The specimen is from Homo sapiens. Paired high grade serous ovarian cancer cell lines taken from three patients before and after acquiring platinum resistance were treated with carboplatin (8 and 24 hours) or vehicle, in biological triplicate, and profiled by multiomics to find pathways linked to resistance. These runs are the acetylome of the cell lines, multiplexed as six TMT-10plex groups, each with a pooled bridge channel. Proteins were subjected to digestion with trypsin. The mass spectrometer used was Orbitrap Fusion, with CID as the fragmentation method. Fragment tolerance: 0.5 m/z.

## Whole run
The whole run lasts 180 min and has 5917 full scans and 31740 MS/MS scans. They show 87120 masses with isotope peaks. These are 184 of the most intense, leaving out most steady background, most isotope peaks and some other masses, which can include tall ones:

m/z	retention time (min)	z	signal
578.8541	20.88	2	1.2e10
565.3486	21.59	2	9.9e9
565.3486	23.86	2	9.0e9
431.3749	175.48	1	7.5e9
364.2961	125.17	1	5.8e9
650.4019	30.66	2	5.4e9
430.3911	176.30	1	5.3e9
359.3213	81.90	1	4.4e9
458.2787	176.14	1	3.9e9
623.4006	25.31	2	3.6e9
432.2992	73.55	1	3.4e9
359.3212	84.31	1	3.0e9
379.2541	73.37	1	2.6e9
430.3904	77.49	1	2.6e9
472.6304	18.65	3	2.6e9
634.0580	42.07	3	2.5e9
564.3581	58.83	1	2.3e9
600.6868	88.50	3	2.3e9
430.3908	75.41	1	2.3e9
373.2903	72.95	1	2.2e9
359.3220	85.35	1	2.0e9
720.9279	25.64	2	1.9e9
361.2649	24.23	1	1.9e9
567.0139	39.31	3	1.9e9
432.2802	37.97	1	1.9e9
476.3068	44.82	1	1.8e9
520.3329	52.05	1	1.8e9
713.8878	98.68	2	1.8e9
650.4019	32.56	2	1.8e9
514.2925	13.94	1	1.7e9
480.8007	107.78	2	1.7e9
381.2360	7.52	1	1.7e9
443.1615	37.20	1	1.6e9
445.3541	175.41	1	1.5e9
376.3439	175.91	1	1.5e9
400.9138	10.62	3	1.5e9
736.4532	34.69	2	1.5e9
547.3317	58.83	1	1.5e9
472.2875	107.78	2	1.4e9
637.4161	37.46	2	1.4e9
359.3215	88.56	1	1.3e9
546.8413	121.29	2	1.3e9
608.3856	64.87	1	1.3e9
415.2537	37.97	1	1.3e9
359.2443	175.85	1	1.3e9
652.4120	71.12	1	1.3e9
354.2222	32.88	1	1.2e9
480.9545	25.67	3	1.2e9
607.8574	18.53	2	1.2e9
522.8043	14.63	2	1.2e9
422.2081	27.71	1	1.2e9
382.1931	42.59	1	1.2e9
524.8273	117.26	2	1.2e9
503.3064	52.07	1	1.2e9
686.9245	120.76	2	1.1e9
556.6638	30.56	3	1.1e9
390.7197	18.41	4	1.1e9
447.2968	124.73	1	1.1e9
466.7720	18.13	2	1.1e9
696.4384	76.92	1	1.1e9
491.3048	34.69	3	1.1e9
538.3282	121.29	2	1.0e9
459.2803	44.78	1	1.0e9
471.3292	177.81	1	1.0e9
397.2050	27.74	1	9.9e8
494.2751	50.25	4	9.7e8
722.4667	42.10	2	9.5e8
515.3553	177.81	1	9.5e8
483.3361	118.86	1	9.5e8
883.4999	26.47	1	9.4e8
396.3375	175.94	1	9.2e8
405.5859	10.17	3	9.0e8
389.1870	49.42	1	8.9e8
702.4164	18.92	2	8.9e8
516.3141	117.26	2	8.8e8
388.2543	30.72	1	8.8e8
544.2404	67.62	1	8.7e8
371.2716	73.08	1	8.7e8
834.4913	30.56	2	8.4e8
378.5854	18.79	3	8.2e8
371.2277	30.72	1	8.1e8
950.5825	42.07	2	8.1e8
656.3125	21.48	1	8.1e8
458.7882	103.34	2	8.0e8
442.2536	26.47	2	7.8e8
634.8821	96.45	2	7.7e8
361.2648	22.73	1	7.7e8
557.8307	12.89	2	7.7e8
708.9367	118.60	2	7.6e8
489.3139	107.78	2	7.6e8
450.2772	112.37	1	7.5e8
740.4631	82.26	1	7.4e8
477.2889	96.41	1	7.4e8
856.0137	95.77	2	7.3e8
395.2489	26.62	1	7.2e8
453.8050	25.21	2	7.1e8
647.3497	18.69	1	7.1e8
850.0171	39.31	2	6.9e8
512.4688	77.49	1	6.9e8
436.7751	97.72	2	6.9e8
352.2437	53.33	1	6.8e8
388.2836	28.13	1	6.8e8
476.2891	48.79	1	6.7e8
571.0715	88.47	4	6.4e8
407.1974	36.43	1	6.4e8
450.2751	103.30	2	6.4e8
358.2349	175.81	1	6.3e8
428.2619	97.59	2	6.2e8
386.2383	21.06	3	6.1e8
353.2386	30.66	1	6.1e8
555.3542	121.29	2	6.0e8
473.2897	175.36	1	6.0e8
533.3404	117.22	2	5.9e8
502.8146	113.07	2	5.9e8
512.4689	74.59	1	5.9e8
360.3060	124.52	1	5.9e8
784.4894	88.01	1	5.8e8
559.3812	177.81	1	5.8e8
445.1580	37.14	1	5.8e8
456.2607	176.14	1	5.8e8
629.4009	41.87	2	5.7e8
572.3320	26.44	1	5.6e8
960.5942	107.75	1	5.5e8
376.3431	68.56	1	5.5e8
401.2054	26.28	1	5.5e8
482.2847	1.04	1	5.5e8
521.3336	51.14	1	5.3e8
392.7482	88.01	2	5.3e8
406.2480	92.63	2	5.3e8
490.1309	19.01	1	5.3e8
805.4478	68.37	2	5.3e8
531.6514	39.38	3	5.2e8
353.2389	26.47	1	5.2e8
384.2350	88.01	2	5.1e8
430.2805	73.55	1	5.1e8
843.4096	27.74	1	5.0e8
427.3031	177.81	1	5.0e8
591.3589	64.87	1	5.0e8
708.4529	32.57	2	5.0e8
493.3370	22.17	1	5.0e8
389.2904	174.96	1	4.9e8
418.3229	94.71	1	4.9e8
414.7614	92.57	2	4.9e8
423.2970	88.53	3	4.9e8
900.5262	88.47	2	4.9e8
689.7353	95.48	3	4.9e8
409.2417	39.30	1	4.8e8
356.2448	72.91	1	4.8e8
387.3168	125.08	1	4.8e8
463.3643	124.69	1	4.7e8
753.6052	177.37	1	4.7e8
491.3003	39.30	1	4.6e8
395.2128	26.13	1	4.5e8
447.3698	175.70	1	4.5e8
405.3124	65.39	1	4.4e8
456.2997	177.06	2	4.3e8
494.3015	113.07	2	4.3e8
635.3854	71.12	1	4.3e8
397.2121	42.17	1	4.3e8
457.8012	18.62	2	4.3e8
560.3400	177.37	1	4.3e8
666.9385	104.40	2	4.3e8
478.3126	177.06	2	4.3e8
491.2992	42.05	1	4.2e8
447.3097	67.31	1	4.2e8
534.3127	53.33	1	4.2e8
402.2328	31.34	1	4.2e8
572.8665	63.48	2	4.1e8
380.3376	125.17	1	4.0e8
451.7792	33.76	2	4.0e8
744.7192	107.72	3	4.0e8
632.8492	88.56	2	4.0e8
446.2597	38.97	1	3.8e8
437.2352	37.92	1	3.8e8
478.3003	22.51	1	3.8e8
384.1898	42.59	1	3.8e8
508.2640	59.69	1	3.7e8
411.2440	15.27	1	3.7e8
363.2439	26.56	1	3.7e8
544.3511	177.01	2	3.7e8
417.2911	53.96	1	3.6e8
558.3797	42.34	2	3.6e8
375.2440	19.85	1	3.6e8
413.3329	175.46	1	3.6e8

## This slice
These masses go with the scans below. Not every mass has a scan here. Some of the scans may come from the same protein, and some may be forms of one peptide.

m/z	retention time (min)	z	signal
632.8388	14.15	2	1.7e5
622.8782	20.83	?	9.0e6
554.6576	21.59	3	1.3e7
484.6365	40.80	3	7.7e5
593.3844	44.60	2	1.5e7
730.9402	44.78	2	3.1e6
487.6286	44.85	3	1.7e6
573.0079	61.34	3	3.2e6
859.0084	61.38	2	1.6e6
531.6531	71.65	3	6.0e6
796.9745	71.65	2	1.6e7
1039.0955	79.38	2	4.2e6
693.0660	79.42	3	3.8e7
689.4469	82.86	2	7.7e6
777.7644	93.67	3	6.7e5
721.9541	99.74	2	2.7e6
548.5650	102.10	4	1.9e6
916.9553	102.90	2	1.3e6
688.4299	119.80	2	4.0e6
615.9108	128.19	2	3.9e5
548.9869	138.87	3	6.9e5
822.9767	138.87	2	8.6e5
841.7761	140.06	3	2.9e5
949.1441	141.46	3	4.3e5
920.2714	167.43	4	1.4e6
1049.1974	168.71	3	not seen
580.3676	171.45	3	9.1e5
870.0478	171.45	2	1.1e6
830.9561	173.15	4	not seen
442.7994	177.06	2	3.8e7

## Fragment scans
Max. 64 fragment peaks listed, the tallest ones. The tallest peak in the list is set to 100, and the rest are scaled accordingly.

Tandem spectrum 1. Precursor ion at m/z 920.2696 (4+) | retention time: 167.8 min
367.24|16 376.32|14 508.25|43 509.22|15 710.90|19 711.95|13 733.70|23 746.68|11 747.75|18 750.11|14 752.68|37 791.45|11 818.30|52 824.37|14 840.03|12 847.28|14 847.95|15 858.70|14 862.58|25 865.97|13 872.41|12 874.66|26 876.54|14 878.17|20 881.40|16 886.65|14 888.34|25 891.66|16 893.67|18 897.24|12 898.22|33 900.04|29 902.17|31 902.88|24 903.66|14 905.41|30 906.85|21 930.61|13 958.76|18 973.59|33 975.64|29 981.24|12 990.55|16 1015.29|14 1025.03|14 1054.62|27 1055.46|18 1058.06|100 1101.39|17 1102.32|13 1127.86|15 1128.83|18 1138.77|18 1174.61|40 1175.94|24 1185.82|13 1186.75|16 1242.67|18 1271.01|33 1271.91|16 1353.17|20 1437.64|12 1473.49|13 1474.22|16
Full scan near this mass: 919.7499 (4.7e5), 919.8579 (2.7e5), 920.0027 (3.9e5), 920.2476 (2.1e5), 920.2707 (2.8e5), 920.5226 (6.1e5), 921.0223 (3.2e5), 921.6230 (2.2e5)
What it could be:
  [+229.1629]-YDPSIGIYGLDFYVVLGRPGFSIADK[+229.1629]K[+229.1629] (near certain)
Protein: Large ribosomal subunit protein uL5 (RPL11, P62913)
Peak assignments:
* 376.32 = y1+
* 508.25 = b2+
* 509.22 = b2+ isotope
* 733.70 = y2+
* 752.68 = y16+++
* 858.70 = b13-H2O++
* 862.58 = b6+
* 902.17 = y20+++
* 973.59 = y14++
* 975.64 = b7+
* 1054.62 = y15++
* 1058.06 = y25+++
* 1138.77 = b8+
* 1185.82 = y17++
* 1242.67 = y18++
* 1271.01 = y19++
* 1437.64 = y22++
* 1473.49 = b25++

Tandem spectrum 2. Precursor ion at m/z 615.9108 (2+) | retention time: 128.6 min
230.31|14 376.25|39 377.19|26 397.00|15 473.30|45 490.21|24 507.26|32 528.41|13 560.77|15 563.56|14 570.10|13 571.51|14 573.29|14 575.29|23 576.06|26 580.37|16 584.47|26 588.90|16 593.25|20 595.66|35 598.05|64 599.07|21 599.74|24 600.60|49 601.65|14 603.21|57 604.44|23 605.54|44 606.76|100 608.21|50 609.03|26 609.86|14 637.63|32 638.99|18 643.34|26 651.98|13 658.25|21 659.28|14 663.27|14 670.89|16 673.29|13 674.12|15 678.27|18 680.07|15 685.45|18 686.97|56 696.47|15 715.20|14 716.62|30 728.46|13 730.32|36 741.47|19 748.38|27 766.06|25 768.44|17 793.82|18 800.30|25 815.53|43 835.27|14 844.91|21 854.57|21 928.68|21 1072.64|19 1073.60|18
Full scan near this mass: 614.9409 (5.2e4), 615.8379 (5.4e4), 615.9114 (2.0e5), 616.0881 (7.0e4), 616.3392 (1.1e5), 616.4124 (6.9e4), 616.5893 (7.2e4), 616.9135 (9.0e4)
What it could be:
  [+229.1629]-FLLLVLQR (near certain)
Protein: E3 ubiquitin-protein ligase UBR1 (UBR1, Q8IWV7)
Peak assignments:
* 490.21 = b2+
* 575.29 = a3+
* 603.21 = b3+
* 606.76 = parent-H2O++
* 716.62 = b4+
* 741.47 = y6+
* 815.53 = b5+
* 854.57 = y7+
* 928.68 = b6+

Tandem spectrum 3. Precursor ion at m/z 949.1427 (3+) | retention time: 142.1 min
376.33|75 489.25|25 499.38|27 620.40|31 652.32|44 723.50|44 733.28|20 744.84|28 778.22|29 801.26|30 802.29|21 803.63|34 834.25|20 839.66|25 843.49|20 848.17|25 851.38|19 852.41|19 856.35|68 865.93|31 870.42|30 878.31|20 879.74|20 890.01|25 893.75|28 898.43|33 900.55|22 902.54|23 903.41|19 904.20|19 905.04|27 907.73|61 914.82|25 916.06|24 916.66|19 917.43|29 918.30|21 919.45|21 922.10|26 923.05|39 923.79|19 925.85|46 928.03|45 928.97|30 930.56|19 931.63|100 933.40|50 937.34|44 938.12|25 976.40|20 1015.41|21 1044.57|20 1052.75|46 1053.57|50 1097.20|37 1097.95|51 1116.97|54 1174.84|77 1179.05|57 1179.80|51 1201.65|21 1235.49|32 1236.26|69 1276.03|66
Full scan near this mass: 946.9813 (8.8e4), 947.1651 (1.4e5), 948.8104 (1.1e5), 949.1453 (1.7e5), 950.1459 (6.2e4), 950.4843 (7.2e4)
What it could be:
  [+229.1629]-ENAAYFQFFEEAQSTEAYLK[+229.1629] picked at isotope +1 (toss-up)
  [+229.1629]-ENAAYFQ[+0.9840]FFEEAQSTEAYLK[+229.1629] (long shot)
  [+229.1629]-ENAAYFQFFEEAQ[+0.9840]STEAYLK[+229.1629] (long shot)
Protein: Desmoplakin (DSP, P15924), if the peptide is right
Peak assignments, taking the likeliest candidate:
* 376.33 = y1+
* 620.40 = y9++
* 652.32 = y3+
* 723.50 = y4+
* 803.63 = b11++
* 1052.75 = b16-H2O++
* 1053.57 = b7+
* 1097.20 = b17++
* 1235.49 = b19++

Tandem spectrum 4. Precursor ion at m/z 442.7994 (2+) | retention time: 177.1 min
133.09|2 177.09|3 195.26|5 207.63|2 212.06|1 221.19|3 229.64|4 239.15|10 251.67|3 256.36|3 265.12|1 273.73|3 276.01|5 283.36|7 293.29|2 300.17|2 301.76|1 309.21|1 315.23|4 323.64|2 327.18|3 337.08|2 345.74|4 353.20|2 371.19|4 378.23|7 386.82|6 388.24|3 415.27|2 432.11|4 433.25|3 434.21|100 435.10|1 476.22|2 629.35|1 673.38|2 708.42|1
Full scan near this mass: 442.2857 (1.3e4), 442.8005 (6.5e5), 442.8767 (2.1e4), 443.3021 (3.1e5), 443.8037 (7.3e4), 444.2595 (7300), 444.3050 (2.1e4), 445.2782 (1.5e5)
What it could be: not identified

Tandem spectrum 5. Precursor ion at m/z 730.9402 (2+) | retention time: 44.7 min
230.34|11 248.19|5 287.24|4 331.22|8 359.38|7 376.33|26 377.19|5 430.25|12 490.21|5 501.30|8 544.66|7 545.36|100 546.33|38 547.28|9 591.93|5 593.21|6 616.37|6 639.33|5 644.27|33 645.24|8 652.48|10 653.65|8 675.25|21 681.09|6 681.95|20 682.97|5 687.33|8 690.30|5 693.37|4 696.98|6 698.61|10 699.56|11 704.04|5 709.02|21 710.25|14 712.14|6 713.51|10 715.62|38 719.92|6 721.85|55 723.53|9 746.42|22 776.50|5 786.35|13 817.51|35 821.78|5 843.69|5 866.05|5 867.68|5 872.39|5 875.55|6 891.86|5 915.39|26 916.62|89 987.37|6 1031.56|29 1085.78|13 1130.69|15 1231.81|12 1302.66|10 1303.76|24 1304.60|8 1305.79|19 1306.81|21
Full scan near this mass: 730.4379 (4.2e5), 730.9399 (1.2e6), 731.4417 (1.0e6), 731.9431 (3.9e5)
What it could be:
  [+229.1629]-TVDVAAEK[+42.0106]K[+229.1629] (near certain)
Protein: SAP domain-containing ribonucleoprotein (SARNP, P82979)
Peak assignments:
* 331.22 = b1+
* 376.33 = y1+
* 377.19 = y1+ isotope
* 430.25 = b2+
* 545.36 = b3+
* 616.37 = a4+
* 644.27 = b4+
* 645.24 = b4+ isotope
* 675.25 = y3+
* 687.33 = a5+
* 715.62 = b5+
* 721.85 = parent-H2O++
* 746.42 = y4+
* 786.35 = b6+
* 817.51 = y5+
* 915.39 = b7+
* 916.62 = y6+
* 1031.56 = y7+
* 1085.78 = b8+
* 1130.69 = y8+

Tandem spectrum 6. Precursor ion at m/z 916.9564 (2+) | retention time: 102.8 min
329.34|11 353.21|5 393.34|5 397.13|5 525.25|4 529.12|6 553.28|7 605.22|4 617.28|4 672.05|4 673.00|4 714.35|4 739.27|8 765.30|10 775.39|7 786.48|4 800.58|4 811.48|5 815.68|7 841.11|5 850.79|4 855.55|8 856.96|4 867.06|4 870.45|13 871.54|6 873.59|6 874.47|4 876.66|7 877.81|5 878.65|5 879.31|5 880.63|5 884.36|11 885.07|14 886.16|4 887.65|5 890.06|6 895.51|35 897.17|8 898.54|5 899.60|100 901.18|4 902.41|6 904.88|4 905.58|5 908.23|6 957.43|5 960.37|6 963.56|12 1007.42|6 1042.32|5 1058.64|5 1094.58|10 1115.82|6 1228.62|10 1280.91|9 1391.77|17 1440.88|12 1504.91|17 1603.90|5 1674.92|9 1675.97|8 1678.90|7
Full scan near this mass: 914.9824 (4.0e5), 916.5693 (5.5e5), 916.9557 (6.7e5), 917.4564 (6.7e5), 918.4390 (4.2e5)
What it could be:
  [+229.1629]-YC[+57.0215]WMSTGLYIPGR (near certain)
Protein: TRPM8 channel-associated factor 1 (TCAF1, Q9Y4C2)
Peak assignments:
* 329.34 = y3+
* 393.34 = b1+
* 525.25 = a2+
* 553.28 = b2+
* 605.22 = y5+
* 739.27 = b3+
* 775.39 = y7+
* 870.45 = b4+
* 871.54 = b4+ isotope
* 876.66 = y8+
* 877.81 = y8+ isotope
* 957.43 = b5+
* 963.56 = y9+
* 1058.64 = b6+
* 1094.58 = y10+
* 1228.62 = b8+
* 1280.91 = y11+
* 1391.77 = b9+
* 1440.88 = y12+
* 1504.91 = b10+

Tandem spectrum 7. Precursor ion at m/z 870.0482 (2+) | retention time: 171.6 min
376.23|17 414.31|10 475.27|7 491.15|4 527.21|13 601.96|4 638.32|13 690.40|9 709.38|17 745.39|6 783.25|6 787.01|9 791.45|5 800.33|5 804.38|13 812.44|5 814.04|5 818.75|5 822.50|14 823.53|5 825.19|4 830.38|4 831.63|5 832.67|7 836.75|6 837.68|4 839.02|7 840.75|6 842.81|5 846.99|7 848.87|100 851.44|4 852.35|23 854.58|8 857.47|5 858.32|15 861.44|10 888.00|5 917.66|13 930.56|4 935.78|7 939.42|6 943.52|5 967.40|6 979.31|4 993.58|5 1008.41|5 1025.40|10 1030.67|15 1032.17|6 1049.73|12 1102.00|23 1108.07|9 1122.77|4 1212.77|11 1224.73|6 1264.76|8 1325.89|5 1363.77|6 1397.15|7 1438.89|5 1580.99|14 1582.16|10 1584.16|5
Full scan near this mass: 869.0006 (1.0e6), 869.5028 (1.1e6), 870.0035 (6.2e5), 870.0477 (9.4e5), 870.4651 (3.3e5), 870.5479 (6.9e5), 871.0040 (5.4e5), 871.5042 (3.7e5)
What it could be:
  [+229.1629]-LALYNLLAYVK[+229.1629] (near certain)
Protein: Interferon-induced protein with tetratricopeptide repeats 5 (IFIT5, Q13325)
Peak assignments:
* 376.23 = y1+
* 414.31 = b2+
* 475.27 = y2+
* 527.21 = b3+
* 638.32 = y3+
* 690.40 = b4+
* 709.38 = y4+
* 804.38 = b5+
* 822.50 = y5+
* 823.53 = y5+ isotope
* 917.66 = b6+
* 935.78 = y6+
* 1030.67 = b7+
* 1049.73 = y7+
* 1212.77 = y8+
* 1264.76 = b9+
* 1325.89 = y9+
* 1363.77 = b10+

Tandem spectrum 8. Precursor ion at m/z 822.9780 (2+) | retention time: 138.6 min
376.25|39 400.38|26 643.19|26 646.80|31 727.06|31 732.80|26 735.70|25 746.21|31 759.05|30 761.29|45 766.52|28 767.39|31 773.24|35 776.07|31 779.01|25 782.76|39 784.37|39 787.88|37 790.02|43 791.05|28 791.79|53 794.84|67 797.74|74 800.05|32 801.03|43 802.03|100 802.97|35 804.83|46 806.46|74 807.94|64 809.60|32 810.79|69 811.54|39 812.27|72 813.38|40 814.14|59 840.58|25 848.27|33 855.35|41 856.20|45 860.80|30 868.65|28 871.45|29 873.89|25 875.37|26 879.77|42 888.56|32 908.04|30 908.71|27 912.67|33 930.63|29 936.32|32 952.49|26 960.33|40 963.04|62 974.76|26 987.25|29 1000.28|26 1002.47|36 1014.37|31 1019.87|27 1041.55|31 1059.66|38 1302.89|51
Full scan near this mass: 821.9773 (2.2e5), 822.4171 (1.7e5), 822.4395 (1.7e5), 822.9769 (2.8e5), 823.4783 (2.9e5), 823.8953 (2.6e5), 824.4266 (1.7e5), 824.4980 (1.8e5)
What it could be:
  [+229.1629]-LGWTALMVAAINR (very likely)
Protein: Mitochondrial disaggregase (CLPB, Q9H078)
Peak assignments:
* 400.38 = b2+
* 814.14 = parent-H2O++
* 871.45 = b6+
* 1002.47 = b7+
* 1059.66 = y10+
* 1302.89 = y12+

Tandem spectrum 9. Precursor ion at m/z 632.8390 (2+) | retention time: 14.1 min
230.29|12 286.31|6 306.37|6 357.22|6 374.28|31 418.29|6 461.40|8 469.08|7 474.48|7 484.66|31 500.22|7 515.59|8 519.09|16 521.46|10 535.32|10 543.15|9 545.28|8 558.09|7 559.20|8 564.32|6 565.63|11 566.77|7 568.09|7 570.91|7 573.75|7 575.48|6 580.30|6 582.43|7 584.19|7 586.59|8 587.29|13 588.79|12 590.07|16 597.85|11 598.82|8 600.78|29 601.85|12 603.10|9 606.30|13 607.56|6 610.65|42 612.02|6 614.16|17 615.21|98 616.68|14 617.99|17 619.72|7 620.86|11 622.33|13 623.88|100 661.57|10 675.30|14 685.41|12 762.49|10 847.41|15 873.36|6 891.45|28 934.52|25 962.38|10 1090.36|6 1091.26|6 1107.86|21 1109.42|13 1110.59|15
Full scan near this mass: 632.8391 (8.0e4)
What it could be:
  [+229.1629]-TSSK[+42.0106]SEAGAR (near certain)
Protein: 7SK snRNA methylphosphate capping enzyme (MEPCE, Q7L2J0)
Peak assignments:
* 357.22 = y4-NH3+
* 374.28 = y4+
* 418.29 = b2+
* 590.07 = y6+
* 623.88 = parent-H2O++
* 675.30 = b4+
* 762.49 = b5+
* 847.41 = y8+
* 873.36 = b6-H2O+
* 891.45 = b6+
* 934.52 = y9+
* 962.38 = b7+
* 1090.36 = b9+

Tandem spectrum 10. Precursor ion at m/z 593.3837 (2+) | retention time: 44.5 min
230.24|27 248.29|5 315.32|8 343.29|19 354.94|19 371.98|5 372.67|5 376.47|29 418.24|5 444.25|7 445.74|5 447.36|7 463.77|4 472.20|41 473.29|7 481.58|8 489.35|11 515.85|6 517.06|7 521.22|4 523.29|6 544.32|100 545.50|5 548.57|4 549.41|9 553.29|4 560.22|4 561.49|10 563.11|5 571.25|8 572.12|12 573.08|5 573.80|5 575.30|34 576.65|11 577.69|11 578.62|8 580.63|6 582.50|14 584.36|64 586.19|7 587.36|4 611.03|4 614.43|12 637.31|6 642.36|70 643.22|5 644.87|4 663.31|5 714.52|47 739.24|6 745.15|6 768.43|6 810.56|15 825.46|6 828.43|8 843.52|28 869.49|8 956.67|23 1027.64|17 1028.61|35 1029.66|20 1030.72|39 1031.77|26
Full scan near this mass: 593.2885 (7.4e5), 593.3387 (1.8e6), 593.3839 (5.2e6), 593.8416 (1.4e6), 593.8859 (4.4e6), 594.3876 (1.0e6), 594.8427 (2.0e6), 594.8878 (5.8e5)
What it could be:
  [+229.1629]-IEGLAPK[+229.1629] (toss-up)
Protein: Mitochondrial import receptor subunit TOM5 homolog (TOMM5, Q8N4H5), if the peptide is right
Peak assignments:
* 315.32 = a1+
* 343.29 = b1+
* 376.47 = y1+
* 444.25 = a2+
* 472.20 = b2+
* 544.32 = y3+
* 545.50 = y3+ isotope
* 584.36 = parent-H2O++
* 614.43 = a4+
* 642.36 = b4+
* 643.22 = b4+ isotope
* 714.52 = y5+
* 810.56 = b6+
* 825.46 = y6-H2O+
* 843.52 = y6+

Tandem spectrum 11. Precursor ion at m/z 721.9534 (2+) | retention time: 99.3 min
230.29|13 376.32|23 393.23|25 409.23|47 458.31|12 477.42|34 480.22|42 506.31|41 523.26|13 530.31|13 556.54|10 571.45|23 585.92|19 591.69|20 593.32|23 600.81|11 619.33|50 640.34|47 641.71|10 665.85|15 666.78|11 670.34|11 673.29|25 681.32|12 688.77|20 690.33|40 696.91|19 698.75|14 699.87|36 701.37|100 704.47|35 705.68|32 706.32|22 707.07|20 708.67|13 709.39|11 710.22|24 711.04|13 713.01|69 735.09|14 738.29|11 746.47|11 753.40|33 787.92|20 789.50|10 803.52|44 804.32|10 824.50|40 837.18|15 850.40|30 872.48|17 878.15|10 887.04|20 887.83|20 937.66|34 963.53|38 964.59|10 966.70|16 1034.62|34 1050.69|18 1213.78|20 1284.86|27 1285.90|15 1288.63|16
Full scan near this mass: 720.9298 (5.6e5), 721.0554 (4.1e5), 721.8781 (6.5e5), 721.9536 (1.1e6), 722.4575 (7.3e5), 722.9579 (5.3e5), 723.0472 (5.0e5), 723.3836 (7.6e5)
What it could be:
  [+229.1629]-YLIALYTK[+229.1629] (near certain)
Protein: Insulin receptor substrate 2 (IRS2, Q9Y4H2)
Peak assignments:
* 376.32 = y1+
* 393.23 = b1+
* 477.42 = y2+
* 506.31 = b2+
* 619.33 = b3+
* 640.34 = y3+
* 690.33 = b4+
* 713.01 = parent-H2O++
* 753.40 = y4+
* 803.52 = b5+
* 804.32 = b5+ isotope
* 824.50 = y5+
* 937.66 = y6+
* 966.70 = b6+
* 1050.69 = y7+

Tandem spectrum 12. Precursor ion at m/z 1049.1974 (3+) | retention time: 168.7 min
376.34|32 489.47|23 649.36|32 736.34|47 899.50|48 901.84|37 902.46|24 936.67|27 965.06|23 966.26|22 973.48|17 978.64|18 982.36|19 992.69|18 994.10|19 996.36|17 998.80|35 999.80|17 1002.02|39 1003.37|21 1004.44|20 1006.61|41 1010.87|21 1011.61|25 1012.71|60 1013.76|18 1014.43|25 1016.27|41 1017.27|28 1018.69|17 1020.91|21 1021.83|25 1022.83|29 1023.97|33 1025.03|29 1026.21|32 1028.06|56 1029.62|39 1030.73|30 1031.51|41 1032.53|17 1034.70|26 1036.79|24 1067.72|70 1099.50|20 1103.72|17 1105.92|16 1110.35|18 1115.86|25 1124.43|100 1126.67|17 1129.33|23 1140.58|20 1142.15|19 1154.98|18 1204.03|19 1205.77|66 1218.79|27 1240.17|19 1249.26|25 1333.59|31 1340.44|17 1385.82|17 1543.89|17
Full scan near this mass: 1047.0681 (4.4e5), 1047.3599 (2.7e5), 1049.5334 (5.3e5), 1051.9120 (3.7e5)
What it could be:
  [+229.1629]-NLQDNFQEDPIQMSMIIYSC[+57.0215]LK[+229.1629] (very likely)
Protein: Signal transducer and activator of transcription 1-alpha/beta (STAT1, P42224)
Peak assignments:
* 376.34 = y1+
* 489.47 = y2+
* 649.36 = y3+
* 736.34 = y4+
* 899.50 = y5+
* 901.84 = b13++
* 936.67 = b14-H2O++
* 1002.02 = b15-H2O++
* 1010.87 = b15++
* 1012.71 = y6+
* 1013.76 = y6+ isotope
* 1067.72 = b16++
* 1124.43 = b17++
* 1205.77 = b18++
* 1218.79 = b8+
* 1240.17 = b19-H2O++
* 1249.26 = b19++
* 1333.59 = b9+
* 1385.82 = b21++
* 1543.89 = b11+

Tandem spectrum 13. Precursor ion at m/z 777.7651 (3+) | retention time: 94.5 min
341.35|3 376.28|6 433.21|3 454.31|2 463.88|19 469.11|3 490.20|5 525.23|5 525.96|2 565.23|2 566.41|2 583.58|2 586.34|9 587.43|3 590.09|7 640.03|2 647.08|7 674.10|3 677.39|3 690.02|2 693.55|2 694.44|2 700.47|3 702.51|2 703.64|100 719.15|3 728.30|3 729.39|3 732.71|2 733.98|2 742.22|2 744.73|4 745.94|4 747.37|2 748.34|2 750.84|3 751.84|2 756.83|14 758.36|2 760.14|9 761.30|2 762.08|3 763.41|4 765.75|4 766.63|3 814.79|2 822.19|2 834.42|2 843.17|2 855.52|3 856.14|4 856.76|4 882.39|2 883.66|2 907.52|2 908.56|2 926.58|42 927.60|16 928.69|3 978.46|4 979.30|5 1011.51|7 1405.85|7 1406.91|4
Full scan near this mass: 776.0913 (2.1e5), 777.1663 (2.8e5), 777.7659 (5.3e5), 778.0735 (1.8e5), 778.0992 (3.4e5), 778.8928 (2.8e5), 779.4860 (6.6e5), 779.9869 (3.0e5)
What it could be:
  [+229.1629]-NYK[+42.0106]VMAAENIPENPLK[+229.1629] (near certain)
Protein: Signal transducer and activator of transcription 1-alpha/beta (STAT1, P42224)
Peak assignments:
* 376.28 = y1+
* 463.88 = y6++
* 586.34 = y3+
* 587.43 = y3+ isotope
* 590.09 = b8++
* 647.08 = b9++
* 700.47 = y4+
* 703.64 = b10++
* 907.52 = b5+
* 926.58 = y6+
* 927.60 = y6+ isotope
* 1405.85 = b10+
* 1406.91 = b10+ isotope

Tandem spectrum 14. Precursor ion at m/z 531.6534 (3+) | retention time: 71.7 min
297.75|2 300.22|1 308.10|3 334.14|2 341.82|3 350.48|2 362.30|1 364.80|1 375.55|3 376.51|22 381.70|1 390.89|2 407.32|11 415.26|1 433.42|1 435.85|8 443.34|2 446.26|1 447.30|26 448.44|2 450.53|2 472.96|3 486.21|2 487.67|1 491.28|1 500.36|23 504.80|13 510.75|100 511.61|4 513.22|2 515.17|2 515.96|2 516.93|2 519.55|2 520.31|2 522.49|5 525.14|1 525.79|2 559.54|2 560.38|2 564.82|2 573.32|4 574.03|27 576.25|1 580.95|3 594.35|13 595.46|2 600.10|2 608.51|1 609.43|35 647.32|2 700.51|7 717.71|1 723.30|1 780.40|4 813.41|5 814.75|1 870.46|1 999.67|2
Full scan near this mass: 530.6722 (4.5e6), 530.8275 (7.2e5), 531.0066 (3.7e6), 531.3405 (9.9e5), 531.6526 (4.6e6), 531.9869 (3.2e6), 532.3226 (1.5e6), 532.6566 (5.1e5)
What it could be:
  [+229.1629]-AAASK[+42.0106]LGEFAK[+229.1629] (near certain)
Protein: Serine/threonine-protein phosphatase 2A 65 kDa regulatory subunit A alpha isoform (PPP2R1A, P30153) (or a close relative)
Peak assignments:
* 341.82 = b5-H2O++
* 376.51 = y1+
* 390.89 = y5++
* 407.32 = b6++
* 435.85 = b7++
* 447.30 = y2+ or y6++
* 500.36 = b8++
* 574.03 = b9++
* 594.35 = y3+
* 595.46 = y3+ isotope
* 609.43 = b10++
* 700.51 = b5+
* 780.40 = y5+
* 813.41 = b6+
* 999.67 = b8+

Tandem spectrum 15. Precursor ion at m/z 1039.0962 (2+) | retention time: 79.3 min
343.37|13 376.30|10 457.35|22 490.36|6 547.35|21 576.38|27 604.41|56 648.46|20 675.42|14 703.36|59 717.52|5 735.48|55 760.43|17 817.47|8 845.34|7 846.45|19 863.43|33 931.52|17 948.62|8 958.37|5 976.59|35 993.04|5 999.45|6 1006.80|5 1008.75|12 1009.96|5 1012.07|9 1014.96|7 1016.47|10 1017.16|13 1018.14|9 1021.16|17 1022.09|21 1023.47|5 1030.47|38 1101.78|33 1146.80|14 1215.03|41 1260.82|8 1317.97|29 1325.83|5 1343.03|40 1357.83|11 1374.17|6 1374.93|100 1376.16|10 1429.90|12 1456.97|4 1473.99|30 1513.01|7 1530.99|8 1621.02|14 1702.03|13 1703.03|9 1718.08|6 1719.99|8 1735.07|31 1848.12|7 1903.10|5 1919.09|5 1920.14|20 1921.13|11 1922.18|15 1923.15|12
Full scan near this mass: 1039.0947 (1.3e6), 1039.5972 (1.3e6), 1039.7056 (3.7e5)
What it could be:
  [+229.1629]-INFVGGNK[+42.0106]LQSTGNK[+229.1629] (near certain)
Protein: Zinc finger RNA-binding protein (ZFR, Q96KR1)
Peak assignments:
* 343.37 = b1+
* 376.30 = y1+
* 457.35 = b2+
* 490.36 = y2+
* 547.35 = y3+
* 576.38 = a3+
* 604.41 = b3+
* 648.46 = y4+
* 675.42 = a4+
* 703.36 = b4+
* 717.52 = y5-H2O+
* 735.48 = y5+
* 760.43 = b5+
* 817.47 = b6+
* 845.34 = y6-H2O+
* 846.45 = y6-NH3+
* 863.43 = y6+
* 931.52 = b7+
* 976.59 = y7+
* 1030.47 = parent-H2O++
* 1101.78 = b8+
* 1146.80 = y8+
* 1215.03 = b9+
* 1260.82 = y9+
* 1317.97 = y10+
* 1325.83 = b10-NH3+
* 1343.03 = b10+
* 1357.83 = y11-NH3+
* 1374.93 = y11+
* 1429.90 = b11+
* 1456.97 = y12-NH3+
* 1473.99 = y12+
* 1513.01 = b12-H2O+
* 1530.99 = b12+
* 1621.02 = y13+
* 1702.03 = b14+
* 1703.03 = b14+ isotope
* 1718.08 = y14-NH3+
* 1735.07 = y14+

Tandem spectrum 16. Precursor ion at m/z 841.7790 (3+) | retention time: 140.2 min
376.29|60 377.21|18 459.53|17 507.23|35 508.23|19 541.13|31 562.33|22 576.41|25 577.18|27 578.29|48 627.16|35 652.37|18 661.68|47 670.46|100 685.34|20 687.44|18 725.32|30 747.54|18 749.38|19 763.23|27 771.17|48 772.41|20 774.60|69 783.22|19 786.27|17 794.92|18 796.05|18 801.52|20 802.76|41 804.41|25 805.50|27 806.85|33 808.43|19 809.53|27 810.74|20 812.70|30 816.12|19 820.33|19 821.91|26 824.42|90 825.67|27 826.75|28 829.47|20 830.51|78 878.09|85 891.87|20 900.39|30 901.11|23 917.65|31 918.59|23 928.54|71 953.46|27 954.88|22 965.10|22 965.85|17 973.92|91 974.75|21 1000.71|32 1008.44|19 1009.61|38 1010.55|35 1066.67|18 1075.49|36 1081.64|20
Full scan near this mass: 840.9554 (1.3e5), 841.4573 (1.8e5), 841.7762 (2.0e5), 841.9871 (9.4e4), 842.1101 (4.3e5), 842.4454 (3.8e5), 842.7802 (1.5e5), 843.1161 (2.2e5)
What it could be:
  [+229.1629]-AASVFVLYATSC[+57.0215]ANNFAMK[+229.1629] (very likely)
Protein: DNA polymerase epsilon subunit 3 (POLE3, Q9NRF9)
Peak assignments:
* 376.29 = y1+
* 377.21 = y1+ isotope
* 507.23 = y2+
* 576.41 = b9++
* 578.29 = y3+
* 627.16 = b10++
* 670.46 = b11++
* 725.32 = y4+
* 804.41 = b6+
* 917.65 = b7+
* 918.59 = b7+ isotope
* 953.46 = y6+
* 973.92 = b16++

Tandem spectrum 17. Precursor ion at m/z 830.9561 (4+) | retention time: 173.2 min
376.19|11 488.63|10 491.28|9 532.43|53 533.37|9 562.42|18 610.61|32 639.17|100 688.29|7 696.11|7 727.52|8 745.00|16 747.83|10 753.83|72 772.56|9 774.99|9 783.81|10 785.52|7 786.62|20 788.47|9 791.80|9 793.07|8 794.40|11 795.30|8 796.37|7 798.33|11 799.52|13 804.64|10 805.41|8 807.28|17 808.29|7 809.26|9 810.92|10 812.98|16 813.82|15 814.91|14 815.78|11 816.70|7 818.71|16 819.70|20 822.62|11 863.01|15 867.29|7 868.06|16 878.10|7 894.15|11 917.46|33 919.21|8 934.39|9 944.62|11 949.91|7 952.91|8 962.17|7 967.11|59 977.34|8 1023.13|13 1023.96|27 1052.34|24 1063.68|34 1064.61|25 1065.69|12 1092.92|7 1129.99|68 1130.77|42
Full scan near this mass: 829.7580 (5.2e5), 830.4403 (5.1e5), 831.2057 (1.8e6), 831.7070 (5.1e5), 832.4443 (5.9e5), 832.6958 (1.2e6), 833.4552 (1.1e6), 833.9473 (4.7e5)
What it could be:
  [+229.1629]-YDPSIGIYGLDFYVVLGRPGFSIADK[+229.1629] (very likely)
Protein: Large ribosomal subunit protein uL5 (RPL11, P62913)
Peak assignments:
* 376.19 = y1+
* 491.28 = y2+
* 532.43 = y8++
* 562.42 = y3+
* 610.61 = y9++
* 639.17 = y10++
* 745.00 = y12++
* 785.52 = y13-H2O++
* 794.40 = y13++
* 917.46 = b14++
* 949.91 = y15++
* 1023.13 = b16++
* 1063.68 = y8+ or y17++
* 1129.99 = b18++

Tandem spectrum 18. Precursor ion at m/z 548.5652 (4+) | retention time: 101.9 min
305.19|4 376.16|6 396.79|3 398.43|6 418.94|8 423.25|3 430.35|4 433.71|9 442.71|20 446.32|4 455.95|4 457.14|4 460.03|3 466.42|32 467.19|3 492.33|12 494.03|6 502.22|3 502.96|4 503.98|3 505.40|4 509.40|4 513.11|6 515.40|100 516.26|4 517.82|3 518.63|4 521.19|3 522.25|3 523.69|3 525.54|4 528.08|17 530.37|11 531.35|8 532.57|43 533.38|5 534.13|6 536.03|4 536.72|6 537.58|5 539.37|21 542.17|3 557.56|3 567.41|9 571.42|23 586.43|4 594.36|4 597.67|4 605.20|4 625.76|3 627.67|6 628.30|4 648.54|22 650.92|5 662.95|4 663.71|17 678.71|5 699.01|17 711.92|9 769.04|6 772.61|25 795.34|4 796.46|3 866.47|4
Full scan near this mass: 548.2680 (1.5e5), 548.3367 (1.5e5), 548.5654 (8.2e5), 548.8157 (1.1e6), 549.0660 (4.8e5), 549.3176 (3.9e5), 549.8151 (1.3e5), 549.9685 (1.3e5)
What it could be:
  [+229.1629]-VQPTHVIHLAAM[+15.9949]VGGLFR (near certain)
Protein: GDP-L-fucose synthase (GFUS, Q13630)
Peak assignments:
* 418.94 = b9+++
* 433.71 = y8++
* 442.71 = b10+++
* 466.42 = b11+++
* 492.33 = y4+
* 515.40 = b12+++
* 567.41 = b14+++
* 571.42 = b8++
* 648.54 = y6+
* 663.71 = b10++
* 699.01 = b11++
* 772.61 = b12++
* 795.34 = y7+
* 866.47 = y8+

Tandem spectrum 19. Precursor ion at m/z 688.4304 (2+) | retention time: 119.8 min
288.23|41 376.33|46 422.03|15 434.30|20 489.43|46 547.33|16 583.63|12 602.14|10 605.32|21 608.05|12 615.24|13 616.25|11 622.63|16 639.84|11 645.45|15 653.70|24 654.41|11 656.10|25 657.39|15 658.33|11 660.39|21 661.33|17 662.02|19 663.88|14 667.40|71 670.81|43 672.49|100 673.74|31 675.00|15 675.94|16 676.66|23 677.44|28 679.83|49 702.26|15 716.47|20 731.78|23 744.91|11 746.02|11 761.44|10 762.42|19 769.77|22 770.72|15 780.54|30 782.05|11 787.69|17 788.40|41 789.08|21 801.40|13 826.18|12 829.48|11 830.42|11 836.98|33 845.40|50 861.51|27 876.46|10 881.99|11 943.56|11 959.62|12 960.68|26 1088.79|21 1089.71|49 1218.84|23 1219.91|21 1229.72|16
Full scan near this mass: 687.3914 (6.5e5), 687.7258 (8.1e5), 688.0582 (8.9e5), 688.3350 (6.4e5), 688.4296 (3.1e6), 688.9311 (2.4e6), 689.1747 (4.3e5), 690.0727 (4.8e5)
What it could be:
  [+229.1629]-GFILTVVELR (very likely)
Protein: Signal-transducing adaptor protein 2 (STAP2, Q9UGK3)
Peak assignments:
* 288.23 = y2+
* 434.30 = b2+
* 547.33 = b3+
* 615.24 = y5+
* 660.39 = b4+
* 679.83 = parent-H2O++
* 716.47 = y6+
* 761.44 = b5+
* 829.48 = y7+
* 959.62 = b7+
* 1088.79 = b8+
* 1089.71 = y9+

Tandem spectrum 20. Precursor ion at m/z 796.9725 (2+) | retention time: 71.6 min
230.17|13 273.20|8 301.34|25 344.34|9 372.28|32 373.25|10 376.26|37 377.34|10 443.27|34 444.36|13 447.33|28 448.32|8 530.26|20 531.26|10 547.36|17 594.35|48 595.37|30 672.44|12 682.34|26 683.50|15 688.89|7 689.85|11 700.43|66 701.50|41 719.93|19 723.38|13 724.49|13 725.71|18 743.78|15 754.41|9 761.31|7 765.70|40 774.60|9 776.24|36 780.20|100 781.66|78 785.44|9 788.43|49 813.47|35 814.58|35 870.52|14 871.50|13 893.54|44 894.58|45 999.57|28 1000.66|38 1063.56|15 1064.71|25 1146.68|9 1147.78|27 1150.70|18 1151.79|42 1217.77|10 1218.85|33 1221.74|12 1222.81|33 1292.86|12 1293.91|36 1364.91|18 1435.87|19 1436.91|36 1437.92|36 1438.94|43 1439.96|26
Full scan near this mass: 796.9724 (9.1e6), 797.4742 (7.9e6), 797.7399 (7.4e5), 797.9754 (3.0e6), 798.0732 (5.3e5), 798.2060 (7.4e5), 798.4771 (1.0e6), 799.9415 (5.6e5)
The same neutral mass as scan 14, at another charge and at about the same time. Recurring here: scan 14's b5+, b6+, b8+, y1+ and y3+.
What it could be:
  [+229.1629]-AAASK[+42.0106]LGEFAK[+229.1629] (near certain)
Protein: Serine/threonine-protein phosphatase 2A 65 kDa regulatory subunit A alpha isoform (PPP2R1A, P30153) (or a close relative)
Peak assignments:
* 273.20 = a1+
* 301.34 = b1+
* 344.34 = a2+
* 372.28 = b2+
* 373.25 = b2+ isotope
* 376.26 = y1+
* 377.34 = y1+ isotope
* 443.27 = b3+
* 444.36 = b3+ isotope
* 447.33 = y2+
* 448.32 = y2+ isotope
* 530.26 = b4+
* 594.35 = y3+
* 672.44 = a5+
* 682.34 = b5-H2O+
* 700.43 = b5+
* 723.38 = y4+
* 788.43 = parent-H2O++
* 813.47 = b6+
* 870.52 = b7+
* 893.54 = y6+
* 999.57 = b8+
* 1063.56 = y7+
* 1146.68 = b9+
* 1150.70 = y8+
* 1217.77 = b10+
* 1221.74 = y9+
* 1292.86 = y10+

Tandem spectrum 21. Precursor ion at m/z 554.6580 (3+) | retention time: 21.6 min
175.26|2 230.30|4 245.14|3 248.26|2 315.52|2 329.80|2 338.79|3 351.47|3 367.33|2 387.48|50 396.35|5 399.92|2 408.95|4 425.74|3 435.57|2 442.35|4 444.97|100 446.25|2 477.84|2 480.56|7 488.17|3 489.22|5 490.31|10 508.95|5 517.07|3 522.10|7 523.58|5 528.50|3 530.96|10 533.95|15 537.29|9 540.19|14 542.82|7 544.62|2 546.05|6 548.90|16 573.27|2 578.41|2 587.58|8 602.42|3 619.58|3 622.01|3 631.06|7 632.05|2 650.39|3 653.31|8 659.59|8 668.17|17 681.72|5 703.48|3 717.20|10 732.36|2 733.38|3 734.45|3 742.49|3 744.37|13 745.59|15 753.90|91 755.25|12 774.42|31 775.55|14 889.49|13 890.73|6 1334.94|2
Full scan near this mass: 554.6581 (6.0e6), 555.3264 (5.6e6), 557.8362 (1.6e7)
What it could be:
  [+229.1629]-AK[+229.1629]DDATLSGK[+42.0106]R (near certain)
Protein: 28 kDa heat- and acid-stable phosphoprotein (PDAP1, Q13442)
Peak assignments:
* 175.26 = y1+
* 245.14 = y4++
* 387.48 = b3++ or y7++
* 444.97 = b4++ or y8++
* 480.56 = b5++
* 489.22 = y4+
* 530.96 = b6++
* 548.90 = parent-H2O+++
* 587.58 = b7++
* 602.42 = y5+
* 631.06 = b8++
* 659.59 = b9++
* 681.72 = y10++
* 703.48 = y6+
* 744.37 = b10++
* 745.59 = a3+
* 774.42 = y7+
* 775.55 = y7+ isotope
* 889.49 = y8+

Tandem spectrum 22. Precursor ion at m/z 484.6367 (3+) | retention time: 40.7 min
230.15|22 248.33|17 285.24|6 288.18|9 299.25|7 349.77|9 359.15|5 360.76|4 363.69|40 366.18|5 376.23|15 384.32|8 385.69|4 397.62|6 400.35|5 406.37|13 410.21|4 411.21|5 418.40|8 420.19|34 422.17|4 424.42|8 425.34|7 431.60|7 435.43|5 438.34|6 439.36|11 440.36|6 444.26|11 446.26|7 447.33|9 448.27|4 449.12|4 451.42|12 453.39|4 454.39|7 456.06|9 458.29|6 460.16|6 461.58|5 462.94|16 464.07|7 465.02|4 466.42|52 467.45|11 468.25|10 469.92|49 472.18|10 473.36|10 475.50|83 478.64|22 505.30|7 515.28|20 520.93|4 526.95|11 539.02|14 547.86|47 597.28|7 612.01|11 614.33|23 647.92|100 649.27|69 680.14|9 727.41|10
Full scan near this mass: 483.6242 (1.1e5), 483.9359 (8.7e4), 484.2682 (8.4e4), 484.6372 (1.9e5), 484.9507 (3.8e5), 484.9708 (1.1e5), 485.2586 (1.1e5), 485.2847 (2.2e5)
What it could be: no peptide assigned

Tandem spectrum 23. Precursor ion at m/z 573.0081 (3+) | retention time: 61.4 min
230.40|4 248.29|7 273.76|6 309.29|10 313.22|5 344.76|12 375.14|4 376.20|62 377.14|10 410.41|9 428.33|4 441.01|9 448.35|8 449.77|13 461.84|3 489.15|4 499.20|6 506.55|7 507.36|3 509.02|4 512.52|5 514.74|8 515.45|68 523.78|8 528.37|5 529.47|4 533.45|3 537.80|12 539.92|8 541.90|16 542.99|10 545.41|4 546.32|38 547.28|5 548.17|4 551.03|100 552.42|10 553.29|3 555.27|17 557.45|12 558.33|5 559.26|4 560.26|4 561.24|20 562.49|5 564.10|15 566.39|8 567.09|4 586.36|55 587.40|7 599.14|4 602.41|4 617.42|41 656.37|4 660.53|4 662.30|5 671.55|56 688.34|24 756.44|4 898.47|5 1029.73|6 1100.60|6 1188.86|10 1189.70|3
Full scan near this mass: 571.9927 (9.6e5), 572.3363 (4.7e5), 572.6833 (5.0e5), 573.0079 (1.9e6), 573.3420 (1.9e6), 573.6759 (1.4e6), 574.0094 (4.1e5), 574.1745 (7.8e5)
What it could be:
  [+229.1629]-VSAVPTNMAAK[+42.0106]K[+229.1629] (near certain)
Protein: Zinc finger RNA-binding protein (ZFR, Q96KR1)
Peak assignments:
* 273.76 = y2++
* 309.29 = y3++
* 344.76 = y4++
* 376.20 = y1+
* 377.14 = y1+ isotope
* 410.41 = y5++
* 441.01 = b7-H2O++
* 449.77 = b7++
* 515.45 = b8++
* 528.37 = y2-H2O+
* 541.90 = b9-H2O++
* 546.32 = y2+
* 547.28 = y2+ isotope
* 551.03 = b9++
* 557.45 = y8-H2O++
* 566.39 = y8++
* 586.36 = b4+ or b10++
* 617.42 = y3+
* 671.55 = b11++
* 688.34 = y4+
* 898.47 = b7+
* 1100.60 = b9+

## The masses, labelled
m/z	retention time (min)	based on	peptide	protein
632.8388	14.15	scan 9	[+229.1629]-TSSK[+42.0106]SEAGAR	MEPCE
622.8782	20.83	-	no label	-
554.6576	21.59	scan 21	[+229.1629]-AK[+229.1629]DDATLSGK[+42.0106]R	PDAP1
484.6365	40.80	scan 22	no label	-
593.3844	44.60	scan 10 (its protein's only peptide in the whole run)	[+229.1629]-IEGLAPK[+229.1629] (uncertain)	TOMM5, if the peptide is right (rests on one peptide)
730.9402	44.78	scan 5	[+229.1629]-TVDVAAEK[+42.0106]K[+229.1629]	SARNP
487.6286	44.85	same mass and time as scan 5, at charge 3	[+229.1629]-TVDVAAEK[+42.0106]K[+229.1629]	SARNP
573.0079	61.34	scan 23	[+229.1629]-VSAVPTNMAAK[+42.0106]K[+229.1629]	ZFR
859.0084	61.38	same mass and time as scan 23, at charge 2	[+229.1629]-VSAVPTNMAAK[+42.0106]K[+229.1629]	ZFR
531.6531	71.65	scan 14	[+229.1629]-AAASK[+42.0106]LGEFAK[+229.1629]	PPP2R1A (or a close relative)
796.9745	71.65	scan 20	[+229.1629]-AAASK[+42.0106]LGEFAK[+229.1629]	PPP2R1A (or a close relative)
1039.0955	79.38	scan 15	[+229.1629]-INFVGGNK[+42.0106]LQSTGNK[+229.1629]	ZFR
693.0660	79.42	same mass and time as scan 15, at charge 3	[+229.1629]-INFVGGNK[+42.0106]LQSTGNK[+229.1629]	ZFR
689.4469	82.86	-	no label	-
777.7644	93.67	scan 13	[+229.1629]-NYK[+42.0106]VMAAENIPENPLK[+229.1629]	STAT1
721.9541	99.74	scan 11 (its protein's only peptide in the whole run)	[+229.1629]-YLIALYTK[+229.1629]	IRS2 (rests on one peptide)
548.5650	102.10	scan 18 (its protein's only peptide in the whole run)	[+229.1629]-VQPTHVIHLAAM[+15.9949]VGGLFR	GFUS (rests on one peptide)
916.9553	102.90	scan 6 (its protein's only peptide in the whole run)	[+229.1629]-YC[+57.0215]WMSTGLYIPGR	TCAF1 (rests on one peptide)
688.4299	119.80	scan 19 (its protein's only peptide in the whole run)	[+229.1629]-GFILTVVELR	STAP2 (rests on one peptide)
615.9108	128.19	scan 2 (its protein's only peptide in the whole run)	[+229.1629]-FLLLVLQR	UBR1 (rests on one peptide)
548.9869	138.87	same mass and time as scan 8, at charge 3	[+229.1629]-LGWTALMVAAINR	CLPB
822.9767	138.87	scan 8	[+229.1629]-LGWTALMVAAINR	CLPB
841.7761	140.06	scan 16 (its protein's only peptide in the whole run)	[+229.1629]-AASVFVLYATSC[+57.0215]ANNFAMK[+229.1629]	POLE3 (rests on one peptide)
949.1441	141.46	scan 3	[+229.1629]-ENAAYFQFFEEAQSTEAYLK[+229.1629] picked at isotope +1 (only a guess)	DSP, if the peptide is right
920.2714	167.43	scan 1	[+229.1629]-YDPSIGIYGLDFYVVLGRPGFSIADK[+229.1629]K[+229.1629]	RPL11
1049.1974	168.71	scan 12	[+229.1629]-NLQDNFQEDPIQMSMIIYSC[+57.0215]LK[+229.1629]	STAT1
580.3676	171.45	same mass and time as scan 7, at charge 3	[+229.1629]-LALYNLLAYVK[+229.1629]	IFIT5
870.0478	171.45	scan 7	[+229.1629]-LALYNLLAYVK[+229.1629]	IFIT5
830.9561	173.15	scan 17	[+229.1629]-YDPSIGIYGLDFYVVLGRPGFSIADK[+229.1629]	RPL11
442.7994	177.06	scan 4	no label	-

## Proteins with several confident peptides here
- Scans 1 and 17: 2 peptides of Large ribosomal subunit protein uL5 (RPL11, P62913). These scans cover residues 119-145 of its 178 residues.
- Scans 12 and 13: 2 peptides of Signal transducer and activator of transcription 1-alpha/beta (STAT1, P42224). These scans cover residues 89-110 and 650-665 of its 750 residues.
- Scans 15 and 23: 2 peptides of Zinc finger RNA-binding protein (ZFR, Q96KR1). These scans cover residues 485-496 and 502-516 of its 1074 residues.